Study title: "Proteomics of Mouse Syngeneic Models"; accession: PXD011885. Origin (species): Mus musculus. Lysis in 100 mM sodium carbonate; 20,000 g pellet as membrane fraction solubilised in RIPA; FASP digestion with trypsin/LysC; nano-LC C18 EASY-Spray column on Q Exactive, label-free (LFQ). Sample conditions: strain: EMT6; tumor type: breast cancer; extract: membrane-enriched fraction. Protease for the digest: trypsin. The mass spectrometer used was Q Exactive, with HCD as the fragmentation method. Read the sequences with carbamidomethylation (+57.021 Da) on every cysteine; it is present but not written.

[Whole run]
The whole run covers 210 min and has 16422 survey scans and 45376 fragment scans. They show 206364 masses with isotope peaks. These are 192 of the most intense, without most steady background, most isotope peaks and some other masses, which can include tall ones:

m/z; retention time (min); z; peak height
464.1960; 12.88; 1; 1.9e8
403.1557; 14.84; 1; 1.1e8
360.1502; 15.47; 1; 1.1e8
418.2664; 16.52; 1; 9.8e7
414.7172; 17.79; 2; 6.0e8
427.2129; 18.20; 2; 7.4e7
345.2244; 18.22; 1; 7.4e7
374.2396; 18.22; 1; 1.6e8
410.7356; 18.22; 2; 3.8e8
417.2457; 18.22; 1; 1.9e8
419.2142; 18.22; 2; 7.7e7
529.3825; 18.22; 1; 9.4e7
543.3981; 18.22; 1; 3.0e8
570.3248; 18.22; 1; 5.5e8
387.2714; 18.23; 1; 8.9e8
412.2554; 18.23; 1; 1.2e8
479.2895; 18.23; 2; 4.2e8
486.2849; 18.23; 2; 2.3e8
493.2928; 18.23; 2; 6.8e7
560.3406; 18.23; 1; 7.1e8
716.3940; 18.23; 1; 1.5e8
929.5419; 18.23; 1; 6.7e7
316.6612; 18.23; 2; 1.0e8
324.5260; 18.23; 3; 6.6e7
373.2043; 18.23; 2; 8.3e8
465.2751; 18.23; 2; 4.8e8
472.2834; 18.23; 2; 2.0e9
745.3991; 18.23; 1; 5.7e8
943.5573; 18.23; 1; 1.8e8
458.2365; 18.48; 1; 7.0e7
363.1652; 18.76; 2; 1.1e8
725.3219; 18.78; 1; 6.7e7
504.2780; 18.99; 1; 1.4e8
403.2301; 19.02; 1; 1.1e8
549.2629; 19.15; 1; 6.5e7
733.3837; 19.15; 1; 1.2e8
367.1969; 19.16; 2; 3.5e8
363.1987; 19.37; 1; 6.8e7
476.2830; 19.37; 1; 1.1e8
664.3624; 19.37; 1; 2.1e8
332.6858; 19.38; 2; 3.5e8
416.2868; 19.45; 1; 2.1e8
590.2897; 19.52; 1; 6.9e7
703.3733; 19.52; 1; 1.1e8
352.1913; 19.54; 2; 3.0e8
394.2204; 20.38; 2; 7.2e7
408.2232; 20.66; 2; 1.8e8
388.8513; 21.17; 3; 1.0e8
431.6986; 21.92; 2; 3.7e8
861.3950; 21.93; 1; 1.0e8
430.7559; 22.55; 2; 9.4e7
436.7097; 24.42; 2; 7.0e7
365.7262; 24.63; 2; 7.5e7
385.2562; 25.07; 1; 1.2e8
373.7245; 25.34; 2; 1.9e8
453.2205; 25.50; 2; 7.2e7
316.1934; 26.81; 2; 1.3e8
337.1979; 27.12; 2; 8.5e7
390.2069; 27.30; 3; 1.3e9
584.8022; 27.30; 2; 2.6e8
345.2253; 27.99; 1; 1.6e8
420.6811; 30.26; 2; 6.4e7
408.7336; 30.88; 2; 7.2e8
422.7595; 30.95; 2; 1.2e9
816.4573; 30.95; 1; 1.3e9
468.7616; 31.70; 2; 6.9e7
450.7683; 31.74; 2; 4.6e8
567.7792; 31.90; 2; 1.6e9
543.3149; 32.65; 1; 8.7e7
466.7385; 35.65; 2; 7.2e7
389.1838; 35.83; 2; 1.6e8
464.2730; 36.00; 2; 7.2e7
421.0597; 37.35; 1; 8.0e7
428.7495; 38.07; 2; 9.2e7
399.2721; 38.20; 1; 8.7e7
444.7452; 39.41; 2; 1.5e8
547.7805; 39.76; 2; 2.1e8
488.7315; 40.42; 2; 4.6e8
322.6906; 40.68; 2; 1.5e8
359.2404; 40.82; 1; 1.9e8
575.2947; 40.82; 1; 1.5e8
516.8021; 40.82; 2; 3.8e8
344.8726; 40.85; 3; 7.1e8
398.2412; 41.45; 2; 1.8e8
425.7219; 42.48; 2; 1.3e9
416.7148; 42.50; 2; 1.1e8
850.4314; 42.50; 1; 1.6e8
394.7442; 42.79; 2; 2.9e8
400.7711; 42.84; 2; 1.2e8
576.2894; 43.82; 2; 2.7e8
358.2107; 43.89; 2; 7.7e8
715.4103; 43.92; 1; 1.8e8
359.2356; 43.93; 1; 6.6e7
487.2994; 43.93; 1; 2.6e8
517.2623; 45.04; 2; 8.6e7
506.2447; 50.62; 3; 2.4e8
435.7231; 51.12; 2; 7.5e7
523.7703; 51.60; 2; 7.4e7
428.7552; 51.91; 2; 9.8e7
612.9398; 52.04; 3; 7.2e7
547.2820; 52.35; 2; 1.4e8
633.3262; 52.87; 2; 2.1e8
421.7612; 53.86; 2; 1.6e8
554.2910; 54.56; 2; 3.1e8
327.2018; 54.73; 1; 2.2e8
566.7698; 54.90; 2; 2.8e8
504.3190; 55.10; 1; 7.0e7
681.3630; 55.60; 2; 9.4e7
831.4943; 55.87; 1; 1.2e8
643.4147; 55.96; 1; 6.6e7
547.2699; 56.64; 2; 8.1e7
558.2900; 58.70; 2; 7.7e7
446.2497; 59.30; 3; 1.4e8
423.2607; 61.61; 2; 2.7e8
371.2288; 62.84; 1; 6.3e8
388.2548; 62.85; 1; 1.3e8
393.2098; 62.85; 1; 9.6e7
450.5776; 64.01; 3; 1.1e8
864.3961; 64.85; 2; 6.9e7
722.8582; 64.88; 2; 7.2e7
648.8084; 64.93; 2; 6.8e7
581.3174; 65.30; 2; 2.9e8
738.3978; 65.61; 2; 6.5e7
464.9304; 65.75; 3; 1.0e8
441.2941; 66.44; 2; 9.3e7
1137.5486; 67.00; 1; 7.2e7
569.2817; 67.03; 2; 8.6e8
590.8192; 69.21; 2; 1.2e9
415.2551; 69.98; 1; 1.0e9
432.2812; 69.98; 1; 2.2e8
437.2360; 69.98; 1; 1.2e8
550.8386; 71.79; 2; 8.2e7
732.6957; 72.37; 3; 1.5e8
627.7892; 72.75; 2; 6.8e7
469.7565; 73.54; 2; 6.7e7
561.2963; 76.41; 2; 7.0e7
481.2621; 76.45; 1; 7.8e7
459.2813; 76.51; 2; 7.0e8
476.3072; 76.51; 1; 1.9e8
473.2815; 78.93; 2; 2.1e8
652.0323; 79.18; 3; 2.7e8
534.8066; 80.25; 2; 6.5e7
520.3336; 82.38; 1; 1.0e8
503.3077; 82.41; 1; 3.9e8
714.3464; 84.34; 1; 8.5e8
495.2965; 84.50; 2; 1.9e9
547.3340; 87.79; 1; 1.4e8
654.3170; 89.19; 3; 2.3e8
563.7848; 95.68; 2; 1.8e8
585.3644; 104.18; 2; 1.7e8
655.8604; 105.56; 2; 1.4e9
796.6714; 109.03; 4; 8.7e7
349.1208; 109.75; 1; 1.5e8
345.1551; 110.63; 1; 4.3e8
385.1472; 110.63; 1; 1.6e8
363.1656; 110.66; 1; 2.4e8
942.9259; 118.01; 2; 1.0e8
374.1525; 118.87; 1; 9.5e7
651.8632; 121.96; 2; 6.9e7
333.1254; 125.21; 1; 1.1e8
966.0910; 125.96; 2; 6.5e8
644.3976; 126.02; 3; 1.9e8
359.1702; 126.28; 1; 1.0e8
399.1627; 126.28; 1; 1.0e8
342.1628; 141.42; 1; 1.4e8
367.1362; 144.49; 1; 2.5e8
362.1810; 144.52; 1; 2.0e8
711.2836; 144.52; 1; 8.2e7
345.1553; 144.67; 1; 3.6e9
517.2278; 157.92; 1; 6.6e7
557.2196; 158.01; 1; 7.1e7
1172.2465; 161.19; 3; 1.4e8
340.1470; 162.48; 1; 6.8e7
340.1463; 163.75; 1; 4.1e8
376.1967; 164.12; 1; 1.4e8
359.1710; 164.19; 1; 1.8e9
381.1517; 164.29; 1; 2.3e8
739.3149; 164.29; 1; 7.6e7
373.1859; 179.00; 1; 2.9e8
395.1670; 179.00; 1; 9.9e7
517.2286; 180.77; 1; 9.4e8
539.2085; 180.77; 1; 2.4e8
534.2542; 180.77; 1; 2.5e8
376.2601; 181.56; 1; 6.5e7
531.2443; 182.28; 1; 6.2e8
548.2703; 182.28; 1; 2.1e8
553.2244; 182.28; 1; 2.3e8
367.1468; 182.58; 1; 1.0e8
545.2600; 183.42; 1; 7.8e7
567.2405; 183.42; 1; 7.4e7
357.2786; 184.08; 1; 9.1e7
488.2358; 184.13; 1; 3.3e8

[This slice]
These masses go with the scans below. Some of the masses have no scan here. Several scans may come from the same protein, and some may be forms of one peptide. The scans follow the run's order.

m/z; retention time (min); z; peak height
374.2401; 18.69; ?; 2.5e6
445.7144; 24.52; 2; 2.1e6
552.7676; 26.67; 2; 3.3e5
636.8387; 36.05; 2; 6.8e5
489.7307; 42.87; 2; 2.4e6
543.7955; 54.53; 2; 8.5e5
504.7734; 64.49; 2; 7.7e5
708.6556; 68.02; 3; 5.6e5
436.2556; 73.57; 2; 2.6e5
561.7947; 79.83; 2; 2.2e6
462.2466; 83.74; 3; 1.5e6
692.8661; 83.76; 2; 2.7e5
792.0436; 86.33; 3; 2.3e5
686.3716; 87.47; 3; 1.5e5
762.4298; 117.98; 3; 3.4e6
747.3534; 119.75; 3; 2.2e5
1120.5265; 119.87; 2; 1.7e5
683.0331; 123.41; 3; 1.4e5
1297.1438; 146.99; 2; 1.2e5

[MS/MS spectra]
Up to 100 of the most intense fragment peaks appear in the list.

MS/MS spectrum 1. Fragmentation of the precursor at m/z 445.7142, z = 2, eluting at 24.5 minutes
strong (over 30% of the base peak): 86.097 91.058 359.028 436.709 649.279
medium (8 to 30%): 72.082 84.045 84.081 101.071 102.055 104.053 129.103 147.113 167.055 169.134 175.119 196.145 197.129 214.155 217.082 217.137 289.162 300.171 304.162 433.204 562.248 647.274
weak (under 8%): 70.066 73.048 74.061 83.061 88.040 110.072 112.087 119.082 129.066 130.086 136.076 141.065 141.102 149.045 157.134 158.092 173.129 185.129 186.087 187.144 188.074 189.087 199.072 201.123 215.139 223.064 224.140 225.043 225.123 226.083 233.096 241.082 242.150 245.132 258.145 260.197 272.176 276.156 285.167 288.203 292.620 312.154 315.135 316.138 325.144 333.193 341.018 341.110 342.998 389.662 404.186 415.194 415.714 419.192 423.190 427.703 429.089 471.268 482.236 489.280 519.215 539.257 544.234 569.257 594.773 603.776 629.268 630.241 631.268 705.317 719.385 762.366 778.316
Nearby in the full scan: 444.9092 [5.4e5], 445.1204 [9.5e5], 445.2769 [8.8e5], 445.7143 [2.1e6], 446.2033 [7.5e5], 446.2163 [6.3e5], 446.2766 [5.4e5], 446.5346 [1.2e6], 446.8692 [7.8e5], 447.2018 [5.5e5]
Fragment annotation: 84.045 (immonium E-H2O) | 86.097 (immonium L/I) | 101.071 (a1) | 102.055 (immonium E) | 112.087 (immonium R-NH3) | 158.092 (y1-NH3) | 175.119 (y1) | 214.155 (a2) | 224.140 (b2-H2O) | 225.123 (b2-NH3) | 242.150 (b2) | 304.162 (y2) | 312.154 (b3-NH3) | 316.138 (y5-H2O(2+)) | 325.144 (y5(2+)) | 415.194 (y3-H2O) | 433.204 (y3) | 436.709 (prec-H2O(2+)) | 544.234 (y4-H2O) | 562.248 (y4) | 569.257 (b5-H2O) | 631.268 (y5-H2O) | 649.279 (y5) | 762.366 (y6)
Candidate: QLSEEER
Confidence: 99%
Close rivals: -

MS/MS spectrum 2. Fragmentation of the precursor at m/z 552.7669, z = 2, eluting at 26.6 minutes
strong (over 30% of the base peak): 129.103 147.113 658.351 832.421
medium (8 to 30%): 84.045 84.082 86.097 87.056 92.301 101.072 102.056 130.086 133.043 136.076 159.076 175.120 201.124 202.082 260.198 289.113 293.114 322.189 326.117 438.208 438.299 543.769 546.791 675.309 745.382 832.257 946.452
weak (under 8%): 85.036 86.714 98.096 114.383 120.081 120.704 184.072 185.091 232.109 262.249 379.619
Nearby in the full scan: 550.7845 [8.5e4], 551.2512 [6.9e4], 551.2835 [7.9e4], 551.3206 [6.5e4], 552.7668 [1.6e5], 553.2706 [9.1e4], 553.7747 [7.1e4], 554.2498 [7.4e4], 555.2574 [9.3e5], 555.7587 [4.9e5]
Fragment annotation: 84.045 (immonium E-H2O) | 87.056 (immonium N) | 102.056 (immonium E) | 159.076 (b2) | 175.120 (y1) | 289.113 (NSS internal) | 543.769 (prec-H2O(2+)) | 658.351 (y6) | 745.382 (y7) | 832.421 (y8) | 946.452 (y9)
Candidate: TGNSSPASVER
Confidence: 99%
Close rivals: -

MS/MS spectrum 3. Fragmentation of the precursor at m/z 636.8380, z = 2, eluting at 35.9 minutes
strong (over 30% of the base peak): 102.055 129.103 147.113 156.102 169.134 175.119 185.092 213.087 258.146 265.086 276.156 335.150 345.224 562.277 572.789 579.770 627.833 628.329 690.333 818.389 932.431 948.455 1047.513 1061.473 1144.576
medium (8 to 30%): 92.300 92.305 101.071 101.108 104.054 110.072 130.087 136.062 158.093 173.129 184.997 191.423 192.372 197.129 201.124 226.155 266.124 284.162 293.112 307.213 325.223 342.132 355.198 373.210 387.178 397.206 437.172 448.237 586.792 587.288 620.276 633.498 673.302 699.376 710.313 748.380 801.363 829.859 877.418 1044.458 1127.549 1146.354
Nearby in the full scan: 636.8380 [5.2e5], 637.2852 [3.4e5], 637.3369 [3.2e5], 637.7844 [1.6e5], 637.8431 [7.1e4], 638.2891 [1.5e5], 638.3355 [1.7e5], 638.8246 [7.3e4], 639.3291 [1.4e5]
Fragment annotation: 101.108 (a1) | 102.055 (immonium E) | 129.103 (y1-H2O) | 130.087 (y1-NH3) | 147.113 (y1) | 226.155 (b2) | 258.146 (y2-H2O) | 276.156 (y2) | 307.213 (b3-H2O) | 325.223 (b3) | 397.206 (PVAE internal) | 572.789 (y10(2+)) | 627.833 (prec-H2O(2+)) | 628.329 (prec-NH3(2+)) | 748.380 (y6) | 877.418 (y7) | 948.455 (y8) | 1047.513 (y9) | 1127.549 (y10-NH3) | 1144.576 (y10)
Candidate: KPVAELTEEEK
Confidence: 99%
Close rivals: -

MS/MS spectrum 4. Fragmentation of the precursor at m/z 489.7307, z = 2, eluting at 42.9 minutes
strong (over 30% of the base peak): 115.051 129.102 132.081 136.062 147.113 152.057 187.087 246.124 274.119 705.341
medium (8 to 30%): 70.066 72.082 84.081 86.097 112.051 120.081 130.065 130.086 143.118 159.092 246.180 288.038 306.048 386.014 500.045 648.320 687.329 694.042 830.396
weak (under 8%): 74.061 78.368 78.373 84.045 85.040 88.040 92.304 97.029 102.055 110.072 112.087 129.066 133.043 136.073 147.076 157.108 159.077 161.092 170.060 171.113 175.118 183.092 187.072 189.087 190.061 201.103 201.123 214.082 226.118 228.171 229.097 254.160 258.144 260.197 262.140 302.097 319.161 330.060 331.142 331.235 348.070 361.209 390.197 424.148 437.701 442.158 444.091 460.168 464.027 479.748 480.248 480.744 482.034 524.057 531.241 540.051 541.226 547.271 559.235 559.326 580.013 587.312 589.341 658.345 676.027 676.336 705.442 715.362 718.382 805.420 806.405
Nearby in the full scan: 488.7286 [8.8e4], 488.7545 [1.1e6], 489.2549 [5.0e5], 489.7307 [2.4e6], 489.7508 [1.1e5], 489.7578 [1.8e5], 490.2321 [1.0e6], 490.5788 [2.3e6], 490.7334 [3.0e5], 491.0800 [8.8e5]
Fragment annotation: 72.082 (immonium V) | 74.061 (immonium T) | 84.045 (immonium E-H2O) | 84.081 (immonium K-NH3) | 88.040 (immonium D) | 102.055 (immonium E) | 129.102 (y1-H2O) | 130.086 (y1-NH3) | 147.113 (y1) | 159.092 (immonium W) | 228.171 (y2-H2O) | 246.124 (a2) | 246.180 (y2) | 274.119 (b2) | 302.097 (GED internal) | 331.142 (b3) | 361.209 (y3) | 437.701 (y8-NH3(2+)) | 547.271 (y5) | 648.320 (y6) | 687.329 (y7-H2O) | 705.341 (y7)
Candidate: SWGTGEDVK
Confidence: 99%
Close rivals: -

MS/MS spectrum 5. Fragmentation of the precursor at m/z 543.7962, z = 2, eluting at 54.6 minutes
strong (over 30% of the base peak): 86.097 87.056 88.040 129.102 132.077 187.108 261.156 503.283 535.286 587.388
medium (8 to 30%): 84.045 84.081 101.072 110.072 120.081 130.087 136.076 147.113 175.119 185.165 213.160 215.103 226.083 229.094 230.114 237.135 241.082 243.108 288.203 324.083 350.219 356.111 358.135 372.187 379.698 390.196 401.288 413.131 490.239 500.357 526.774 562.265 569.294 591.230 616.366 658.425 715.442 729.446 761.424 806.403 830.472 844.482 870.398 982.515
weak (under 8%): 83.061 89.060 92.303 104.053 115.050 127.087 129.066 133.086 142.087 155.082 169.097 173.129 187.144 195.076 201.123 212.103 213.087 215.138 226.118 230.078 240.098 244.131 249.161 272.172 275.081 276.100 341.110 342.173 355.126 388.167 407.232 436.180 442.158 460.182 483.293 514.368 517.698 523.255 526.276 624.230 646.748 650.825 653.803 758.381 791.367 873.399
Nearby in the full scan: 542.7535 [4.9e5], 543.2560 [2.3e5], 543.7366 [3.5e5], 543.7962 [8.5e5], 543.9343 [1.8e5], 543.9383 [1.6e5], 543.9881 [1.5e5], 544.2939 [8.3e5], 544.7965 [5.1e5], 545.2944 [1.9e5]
Fragment annotation: 84.045 (immonium E-H2O) | 84.081 (immonium K-NH3) | 86.097 (immonium L/I) | 87.056 (a1) | 88.040 (immonium D) | 101.072 (immonium Q) | 129.102 (y1-H2O) | 130.087 (y1-NH3) | 147.113 (y1) | 226.083 (b2-NH3) | 243.108 (b2) | 244.131 (y2-NH3) | 261.156 (y2) | 341.110 (b3-NH3) | 358.135 (b3) | 372.187 (y3-H2O) | 390.196 (y3) | 503.283 (y4) | 535.286 (prec-NH3(2+)) | 616.366 (y5) | 729.446 (y6) | 844.482 (y7)
Candidate: NQDLILENK
Confidence: 99%
Close rivals: -

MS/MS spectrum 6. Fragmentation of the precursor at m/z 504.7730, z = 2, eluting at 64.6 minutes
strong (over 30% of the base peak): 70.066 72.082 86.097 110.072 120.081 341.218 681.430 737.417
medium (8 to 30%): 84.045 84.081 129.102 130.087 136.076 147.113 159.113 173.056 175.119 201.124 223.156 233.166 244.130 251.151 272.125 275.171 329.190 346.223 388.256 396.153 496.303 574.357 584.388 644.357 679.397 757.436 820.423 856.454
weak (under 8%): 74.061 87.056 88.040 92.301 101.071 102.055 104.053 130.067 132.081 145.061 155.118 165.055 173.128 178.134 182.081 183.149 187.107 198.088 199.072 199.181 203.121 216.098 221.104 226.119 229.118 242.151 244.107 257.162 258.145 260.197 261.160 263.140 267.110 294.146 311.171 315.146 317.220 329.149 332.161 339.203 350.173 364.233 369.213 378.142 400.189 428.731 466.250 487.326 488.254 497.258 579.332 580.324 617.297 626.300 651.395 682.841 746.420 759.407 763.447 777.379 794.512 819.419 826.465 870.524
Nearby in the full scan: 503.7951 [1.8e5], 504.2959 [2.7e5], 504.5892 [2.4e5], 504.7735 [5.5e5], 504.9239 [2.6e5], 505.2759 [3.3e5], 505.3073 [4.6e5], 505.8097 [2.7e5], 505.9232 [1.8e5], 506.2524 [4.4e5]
Fragment annotation: 72.082 (immonium V) | 84.045 (immonium Q-NH3) | 84.081 (immonium K-NH3) | 86.097 (immonium L/I) | 88.040 (a1) | 101.071 (immonium Q) | 129.102 (y1-H2O) | 130.087 (y1-NH3) | 136.076 (immonium Y) | 145.061 (a2) | 147.113 (y1) | 173.056 (b2) | 244.130 (a3) | 257.162 (y2-H2O) | 258.145 (y2-NH3) | 272.125 (b3) | 275.171 (y2) | 332.161 (VYS-H2O internal) | 341.218 (VIQ internal) | 350.173 (VYS internal) | 369.213 (y6(2+)) | 388.256 (y3) | 487.326 (y4) | 574.357 (y5) | 737.417 (y6)
Candidate: DGVYSVIQK
Confidence: 99%
Close rivals: -

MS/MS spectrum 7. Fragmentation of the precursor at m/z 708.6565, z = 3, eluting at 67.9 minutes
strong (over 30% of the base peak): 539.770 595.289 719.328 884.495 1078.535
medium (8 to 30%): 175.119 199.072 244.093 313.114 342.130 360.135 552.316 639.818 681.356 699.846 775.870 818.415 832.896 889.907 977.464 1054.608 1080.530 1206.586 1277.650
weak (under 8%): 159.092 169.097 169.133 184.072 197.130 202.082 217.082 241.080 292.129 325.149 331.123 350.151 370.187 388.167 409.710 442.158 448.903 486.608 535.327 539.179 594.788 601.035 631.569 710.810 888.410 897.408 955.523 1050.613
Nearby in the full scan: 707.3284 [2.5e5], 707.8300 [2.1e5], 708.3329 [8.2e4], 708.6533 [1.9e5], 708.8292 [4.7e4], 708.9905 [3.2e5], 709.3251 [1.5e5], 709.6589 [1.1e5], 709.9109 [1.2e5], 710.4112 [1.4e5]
Fragment annotation: 175.119 (y1) | 184.072 (b3-H2O) | 199.072 (SE-H2O internal) | 202.082 (b3) | 217.082 (SE internal) | 244.093 (EN internal) | 313.114 (b4-H2O) | 331.123 (b4) | 360.135 (CAQ internal) | 388.167 (NLC internal) | 409.710 (y6(2+)) | 442.158 (b5-H2O) | 539.770 (y8(2+)) | 552.316 (y4) | 594.788 (y9-H2O(2+)) | 595.289 (y9-NH3(2+)) | 681.356 (y5) | 710.810 (y11-NH3(2+)) | 719.328 (y11(2+)) | 775.870 (y12(2+)) | 818.415 (y6) | 832.896 (y13(2+)) | 888.410 (y14-H2O(2+)) | 897.408 (y14(2+)) | 1078.535 (y8) | 1206.586 (y9) | 1277.650 (y10)
Candidate: GGSEENLCAQPYHEIYTR
Confidence: 99%
Close rivals: -

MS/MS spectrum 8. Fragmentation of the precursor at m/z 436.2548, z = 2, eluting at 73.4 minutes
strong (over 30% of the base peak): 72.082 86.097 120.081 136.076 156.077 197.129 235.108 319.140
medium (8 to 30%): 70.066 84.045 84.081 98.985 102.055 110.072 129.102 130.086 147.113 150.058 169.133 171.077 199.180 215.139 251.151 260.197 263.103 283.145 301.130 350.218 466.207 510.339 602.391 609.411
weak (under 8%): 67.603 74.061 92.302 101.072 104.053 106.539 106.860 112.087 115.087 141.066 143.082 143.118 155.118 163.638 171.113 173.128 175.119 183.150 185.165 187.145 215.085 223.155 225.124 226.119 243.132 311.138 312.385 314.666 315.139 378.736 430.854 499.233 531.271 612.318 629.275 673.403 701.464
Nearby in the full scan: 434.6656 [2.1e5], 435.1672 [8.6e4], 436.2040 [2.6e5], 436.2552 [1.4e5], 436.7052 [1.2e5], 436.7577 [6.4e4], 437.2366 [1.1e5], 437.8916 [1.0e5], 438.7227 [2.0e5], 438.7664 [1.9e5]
Fragment annotation: 72.082 (immonium V) | 84.081 (immonium K-NH3) | 86.097 (immonium L/I) | 110.072 (immonium H) | 120.081 (immonium F) | 129.102 (y1-H2O) | 130.086 (y1-NH3) | 147.113 (y1) | 235.108 (a2) | 260.197 (y2) | 263.103 (b2) | 350.218 (VHL internal) | 378.736 (y6(2+)) | 499.233 (b4) | 510.339 (y4) | 609.411 (y5) | 612.318 (b5)
Candidate: DFVHLLK
Confidence: 99%
Close rivals: -

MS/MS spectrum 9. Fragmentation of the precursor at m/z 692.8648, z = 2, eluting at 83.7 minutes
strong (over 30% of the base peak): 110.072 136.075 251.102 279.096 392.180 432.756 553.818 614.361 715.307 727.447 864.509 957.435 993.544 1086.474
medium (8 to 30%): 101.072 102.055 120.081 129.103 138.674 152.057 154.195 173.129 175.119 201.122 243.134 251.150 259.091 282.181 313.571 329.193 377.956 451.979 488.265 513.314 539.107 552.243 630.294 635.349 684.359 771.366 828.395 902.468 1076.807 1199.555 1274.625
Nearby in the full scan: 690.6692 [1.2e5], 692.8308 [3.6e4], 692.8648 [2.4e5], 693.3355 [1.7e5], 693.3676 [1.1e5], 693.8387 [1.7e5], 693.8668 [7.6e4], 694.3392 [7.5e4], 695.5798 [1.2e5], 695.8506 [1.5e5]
Fragment annotation: 102.055 (immonium E) | 110.072 (immonium H) | 136.075 (immonium Y) | 175.119 (y1) | 243.134 (LE internal) | 251.102 (a2) | 251.150 (HI internal) | 279.096 (b2) | 329.193 (y3) | 392.180 (b3) | 432.756 (y8(2+)) | 488.265 (y9-H2O(2+)) | 513.314 (y5) | 553.818 (y10(2+)) | 614.361 (y6) | 635.349 (y11(2+)) | 684.359 (prec-NH3(2+)) | 727.447 (y7) | 771.366 (b6) | 864.509 (y8) | 993.544 (y9)
Candidate: DYLEHITAIGPR
Confidence: 99%
Close rivals: -
Likely co-fragmented peptide: VSLEEIYSGCTK (2+), giving 552.243 (y5) | 715.307 (y6) | 828.395 (y7) | 957.435 (y8) | 1086.474 (y9) | 1199.555 (y10)

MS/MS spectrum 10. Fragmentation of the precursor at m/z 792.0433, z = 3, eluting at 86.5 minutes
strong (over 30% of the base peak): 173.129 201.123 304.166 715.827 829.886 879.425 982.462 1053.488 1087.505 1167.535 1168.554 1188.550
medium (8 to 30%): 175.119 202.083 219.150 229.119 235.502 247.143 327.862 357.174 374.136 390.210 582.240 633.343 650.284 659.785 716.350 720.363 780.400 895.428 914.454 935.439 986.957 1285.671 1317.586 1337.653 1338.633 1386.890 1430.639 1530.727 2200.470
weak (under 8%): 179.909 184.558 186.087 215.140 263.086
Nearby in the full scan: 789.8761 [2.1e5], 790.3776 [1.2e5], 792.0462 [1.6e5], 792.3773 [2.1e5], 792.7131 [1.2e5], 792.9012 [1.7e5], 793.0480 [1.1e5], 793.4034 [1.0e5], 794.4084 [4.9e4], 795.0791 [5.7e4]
Fragment annotation: 173.129 (a2) | 175.119 (y1) | 201.123 (b2) | 202.083 (SN internal) | 229.119 (VE internal) | 304.166 (y2) | 633.343 (y5) | 650.284 (y11-H2O(2+)) | 715.827 (y12(2+)) | 716.350 (b7) | 720.363 (y6) | 829.886 (y14(2+)) | 879.425 (y15(2+)) | 914.454 (y8) | 986.957 (y17(2+)) | 1087.505 (y19(2+)) | 1317.586 (y11) | 1430.639 (y12)
Candidate: SISNSQVEVLENCGHSVVMER
Confidence: 99%
Close rivals: -

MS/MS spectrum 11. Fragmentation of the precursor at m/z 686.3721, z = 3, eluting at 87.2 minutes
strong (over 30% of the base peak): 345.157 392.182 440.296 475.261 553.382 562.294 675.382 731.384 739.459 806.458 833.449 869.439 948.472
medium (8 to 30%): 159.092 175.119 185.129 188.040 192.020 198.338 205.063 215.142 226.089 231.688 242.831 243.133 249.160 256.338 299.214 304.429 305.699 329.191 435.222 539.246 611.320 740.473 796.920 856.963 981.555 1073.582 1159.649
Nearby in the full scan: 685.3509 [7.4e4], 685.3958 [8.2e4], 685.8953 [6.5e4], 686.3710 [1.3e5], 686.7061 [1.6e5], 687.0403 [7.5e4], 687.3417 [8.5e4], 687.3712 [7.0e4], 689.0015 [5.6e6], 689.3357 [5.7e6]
Fragment annotation: 159.092 (immonium W) | 175.119 (y1) | 299.214 (a3) | 329.191 (y6-H2O(2+)) | 440.296 (b4) | 475.261 (y4) | 553.382 (b5) | 562.294 (y5) | 675.382 (y6) | 739.459 (b6) | 833.449 (y8) | 869.439 (b16-NH3(2+)) | 948.472 (y9) | 981.555 (b8)
Candidate: RGLLLWNQQDGTLSATQR
Confidence: 99%
Close rivals: -

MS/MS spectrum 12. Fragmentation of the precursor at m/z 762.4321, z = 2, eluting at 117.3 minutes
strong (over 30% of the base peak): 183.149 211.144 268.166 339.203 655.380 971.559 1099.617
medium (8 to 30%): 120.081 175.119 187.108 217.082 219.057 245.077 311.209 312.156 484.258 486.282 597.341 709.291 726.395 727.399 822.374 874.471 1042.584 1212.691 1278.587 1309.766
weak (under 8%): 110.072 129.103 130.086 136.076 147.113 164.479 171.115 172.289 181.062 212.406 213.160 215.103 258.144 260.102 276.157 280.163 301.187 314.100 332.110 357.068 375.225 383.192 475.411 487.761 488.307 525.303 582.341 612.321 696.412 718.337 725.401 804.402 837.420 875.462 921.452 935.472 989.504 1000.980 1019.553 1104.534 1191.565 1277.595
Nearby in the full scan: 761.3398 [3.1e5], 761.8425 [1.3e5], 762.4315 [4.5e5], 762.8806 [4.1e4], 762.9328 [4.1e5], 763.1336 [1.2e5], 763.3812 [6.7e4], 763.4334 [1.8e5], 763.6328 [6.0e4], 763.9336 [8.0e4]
Fragment annotation: 129.103 (y1-H2O) | 130.086 (y1-NH3) | 147.113 (y1) | 171.115 (LG internal) | 183.149 (PL-CO internal) | 187.108 (a2) | 211.144 (PL internal) | 213.160 (IV internal) | 215.103 (b2) | 258.144 (y2-H2O) | 268.166 (PLG internal) | 276.157 (y2) | 312.156 (b3) | 339.203 (PLGA internal) | 375.225 (y3) | 484.258 (PLCI internal) | 486.282 (y8(2+)) | 488.307 (y4) | 597.341 (PLCII internal) | 655.380 (y12(2+)) | 696.412 (y13-NH3(2+)) | 971.559 (y8) | 1042.584 (y9) | 1099.617 (y10) | 1212.691 (y11) | 1309.766 (y12)
Candidate: DVPLGAPLCIIVEK
Confidence: 99%
Close rivals: -

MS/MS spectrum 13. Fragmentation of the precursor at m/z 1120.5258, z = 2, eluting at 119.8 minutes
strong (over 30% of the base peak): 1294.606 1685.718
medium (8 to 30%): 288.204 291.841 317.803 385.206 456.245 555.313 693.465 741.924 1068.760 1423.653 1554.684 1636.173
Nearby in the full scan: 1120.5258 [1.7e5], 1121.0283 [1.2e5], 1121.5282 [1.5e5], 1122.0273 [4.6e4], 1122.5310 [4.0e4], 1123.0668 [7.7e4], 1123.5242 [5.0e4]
Fragment annotation: 288.204 (y2) | 385.206 (b4) | 456.245 (b5) | 555.313 (b6) | 1294.606 (y10) | 1423.653 (y11) | 1554.684 (y12) | 1685.718 (y13)
Candidate: TPVSAVMMEPEFQQDFDIR
Confidence: 90%
Close rivals: -

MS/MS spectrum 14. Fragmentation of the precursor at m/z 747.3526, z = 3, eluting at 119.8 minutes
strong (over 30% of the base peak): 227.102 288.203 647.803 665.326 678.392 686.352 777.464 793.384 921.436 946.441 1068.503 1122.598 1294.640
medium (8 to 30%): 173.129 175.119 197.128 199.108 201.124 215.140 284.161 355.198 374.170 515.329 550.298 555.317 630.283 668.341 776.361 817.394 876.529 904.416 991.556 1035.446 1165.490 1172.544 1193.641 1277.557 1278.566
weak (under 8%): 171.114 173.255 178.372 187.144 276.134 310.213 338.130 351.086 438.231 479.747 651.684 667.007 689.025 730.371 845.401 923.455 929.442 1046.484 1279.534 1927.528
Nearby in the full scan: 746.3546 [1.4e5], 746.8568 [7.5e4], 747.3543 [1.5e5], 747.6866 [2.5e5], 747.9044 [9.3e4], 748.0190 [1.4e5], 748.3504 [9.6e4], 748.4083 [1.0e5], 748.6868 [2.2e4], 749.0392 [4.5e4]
Fragment annotation: 171.114 (a2) | 175.119 (y1) | 197.128 (PV internal) | 199.108 (b2) | 227.102 (EP internal) | 276.134 (FQ internal) | 284.161 (PVS internal) | 288.203 (y2) | 355.198 (PVSA internal) | 374.170 (PEF internal) | 438.231 (b5-H2O) | 550.298 (y4) | 555.317 (b6) | 630.283 (PEFQQ internal) | 647.803 (y10(2+)) | 665.326 (y5) | 668.341 (b7-H2O) | 686.352 (b7) | 776.361 (y6-NH3) | 793.384 (y6) | 817.394 (b8) | 904.416 (y7-NH3) | 921.436 (y7) | 946.441 (b9) | 1068.503 (y8) | 1172.544 (b11)
Candidate: TPVSAVMMEPEFQQDFDIR
Confidence: 99%
Close rivals: -

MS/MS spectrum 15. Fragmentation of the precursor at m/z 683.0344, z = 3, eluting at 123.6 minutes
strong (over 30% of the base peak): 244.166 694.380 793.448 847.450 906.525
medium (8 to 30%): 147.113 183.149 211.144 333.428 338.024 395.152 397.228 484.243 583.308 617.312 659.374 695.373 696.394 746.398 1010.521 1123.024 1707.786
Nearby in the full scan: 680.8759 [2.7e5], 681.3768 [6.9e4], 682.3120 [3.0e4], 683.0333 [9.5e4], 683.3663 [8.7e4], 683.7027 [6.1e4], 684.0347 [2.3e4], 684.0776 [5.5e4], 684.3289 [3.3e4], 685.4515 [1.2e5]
Fragment annotation: 147.113 (y1) | 183.149 (a2) | 211.144 (b2) | 244.166 (y2) | 484.243 (PSDIA internal) | 583.308 (PSDIAV internal) | 659.374 (y7) | 694.380 (b7) | 746.398 (y8) | 793.448 (b8) | 847.450 (y9) | 906.525 (b9) | 1010.521 (y10)
Candidate: PLPSDIAVIMYTSGSTGIPK
Confidence: 99%
Close rivals: -

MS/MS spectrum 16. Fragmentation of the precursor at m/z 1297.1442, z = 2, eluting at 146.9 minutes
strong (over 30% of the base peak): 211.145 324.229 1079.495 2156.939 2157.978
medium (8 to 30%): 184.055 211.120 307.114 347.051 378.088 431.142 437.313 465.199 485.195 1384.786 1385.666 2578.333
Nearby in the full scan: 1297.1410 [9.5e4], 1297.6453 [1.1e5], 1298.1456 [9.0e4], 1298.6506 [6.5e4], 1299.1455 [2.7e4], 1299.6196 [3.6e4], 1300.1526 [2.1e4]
Fragment annotation: 211.145 (b2) | 324.229 (b3) | 437.313 (b4) | 1385.666 (y11)
Candidate: IPLIPSTPEEMSEMLQLCSYVR
Confidence: 60%
Close rivals: -

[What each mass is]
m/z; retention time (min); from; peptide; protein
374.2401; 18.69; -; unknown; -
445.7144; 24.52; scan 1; QLSEEER; Emc10 (or a close relative)
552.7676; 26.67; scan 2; TGNSSPASVER; Mia3
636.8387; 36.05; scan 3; KPVAELTEEEK; Mrps7
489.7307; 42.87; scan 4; SWGTGEDVK; Lmnb1
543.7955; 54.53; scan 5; NQDLILENK; Mia3
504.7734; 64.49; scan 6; DGVYSVIQK; Ly75
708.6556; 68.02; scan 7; GGSEENLCAQPYHEIYTR; Ly75
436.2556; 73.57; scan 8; DFVHLLK; Ly75
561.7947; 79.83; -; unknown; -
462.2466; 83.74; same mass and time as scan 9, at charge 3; DYLEHITAIGPR; Ermp1
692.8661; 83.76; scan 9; DYLEHITAIGPR; Ermp1
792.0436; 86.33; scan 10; SISNSQVEVLENCGHSVVMER; Abhd6
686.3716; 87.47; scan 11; RGLLLWNQQDGTLSATQR; Emc10
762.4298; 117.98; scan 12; DVPLGAPLCIIVEK; Dlat
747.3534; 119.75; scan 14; TPVSAVMMEPEFQQDFDIR; Ly75
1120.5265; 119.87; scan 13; TPVSAVMMEPEFQQDFDIR; Ly75
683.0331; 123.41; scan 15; PLPSDIAVIMYTSGSTGIPK; Acsl3
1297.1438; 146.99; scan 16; IPLIPSTPEEMSEMLQLCSYVR (uncertain); Abhd6, if the peptide is right

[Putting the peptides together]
- Scans 1 and 11: 2 peptides of ER membrane protein complex subunit 10 (Emc10, Q3TAS6). These scans cover residues 71-95 of its 258 residues. 1 of the peptides could also come from a close relative.
- Scans 2 and 5: 2 peptides of Transport and Golgi organization protein 1 homolog (Mia3, Q8BI84). These scans cover residues 250-260 and 1327-1335 of its 1930 residues.
- Scans 6, 7, 8, 13 and 14: 4 peptides of Lymphocyte antigen 75 (Ly75, Q60767). These scans cover residues 143-160, 696-702, 732-750 and 1404-1412 of its 1723 residues.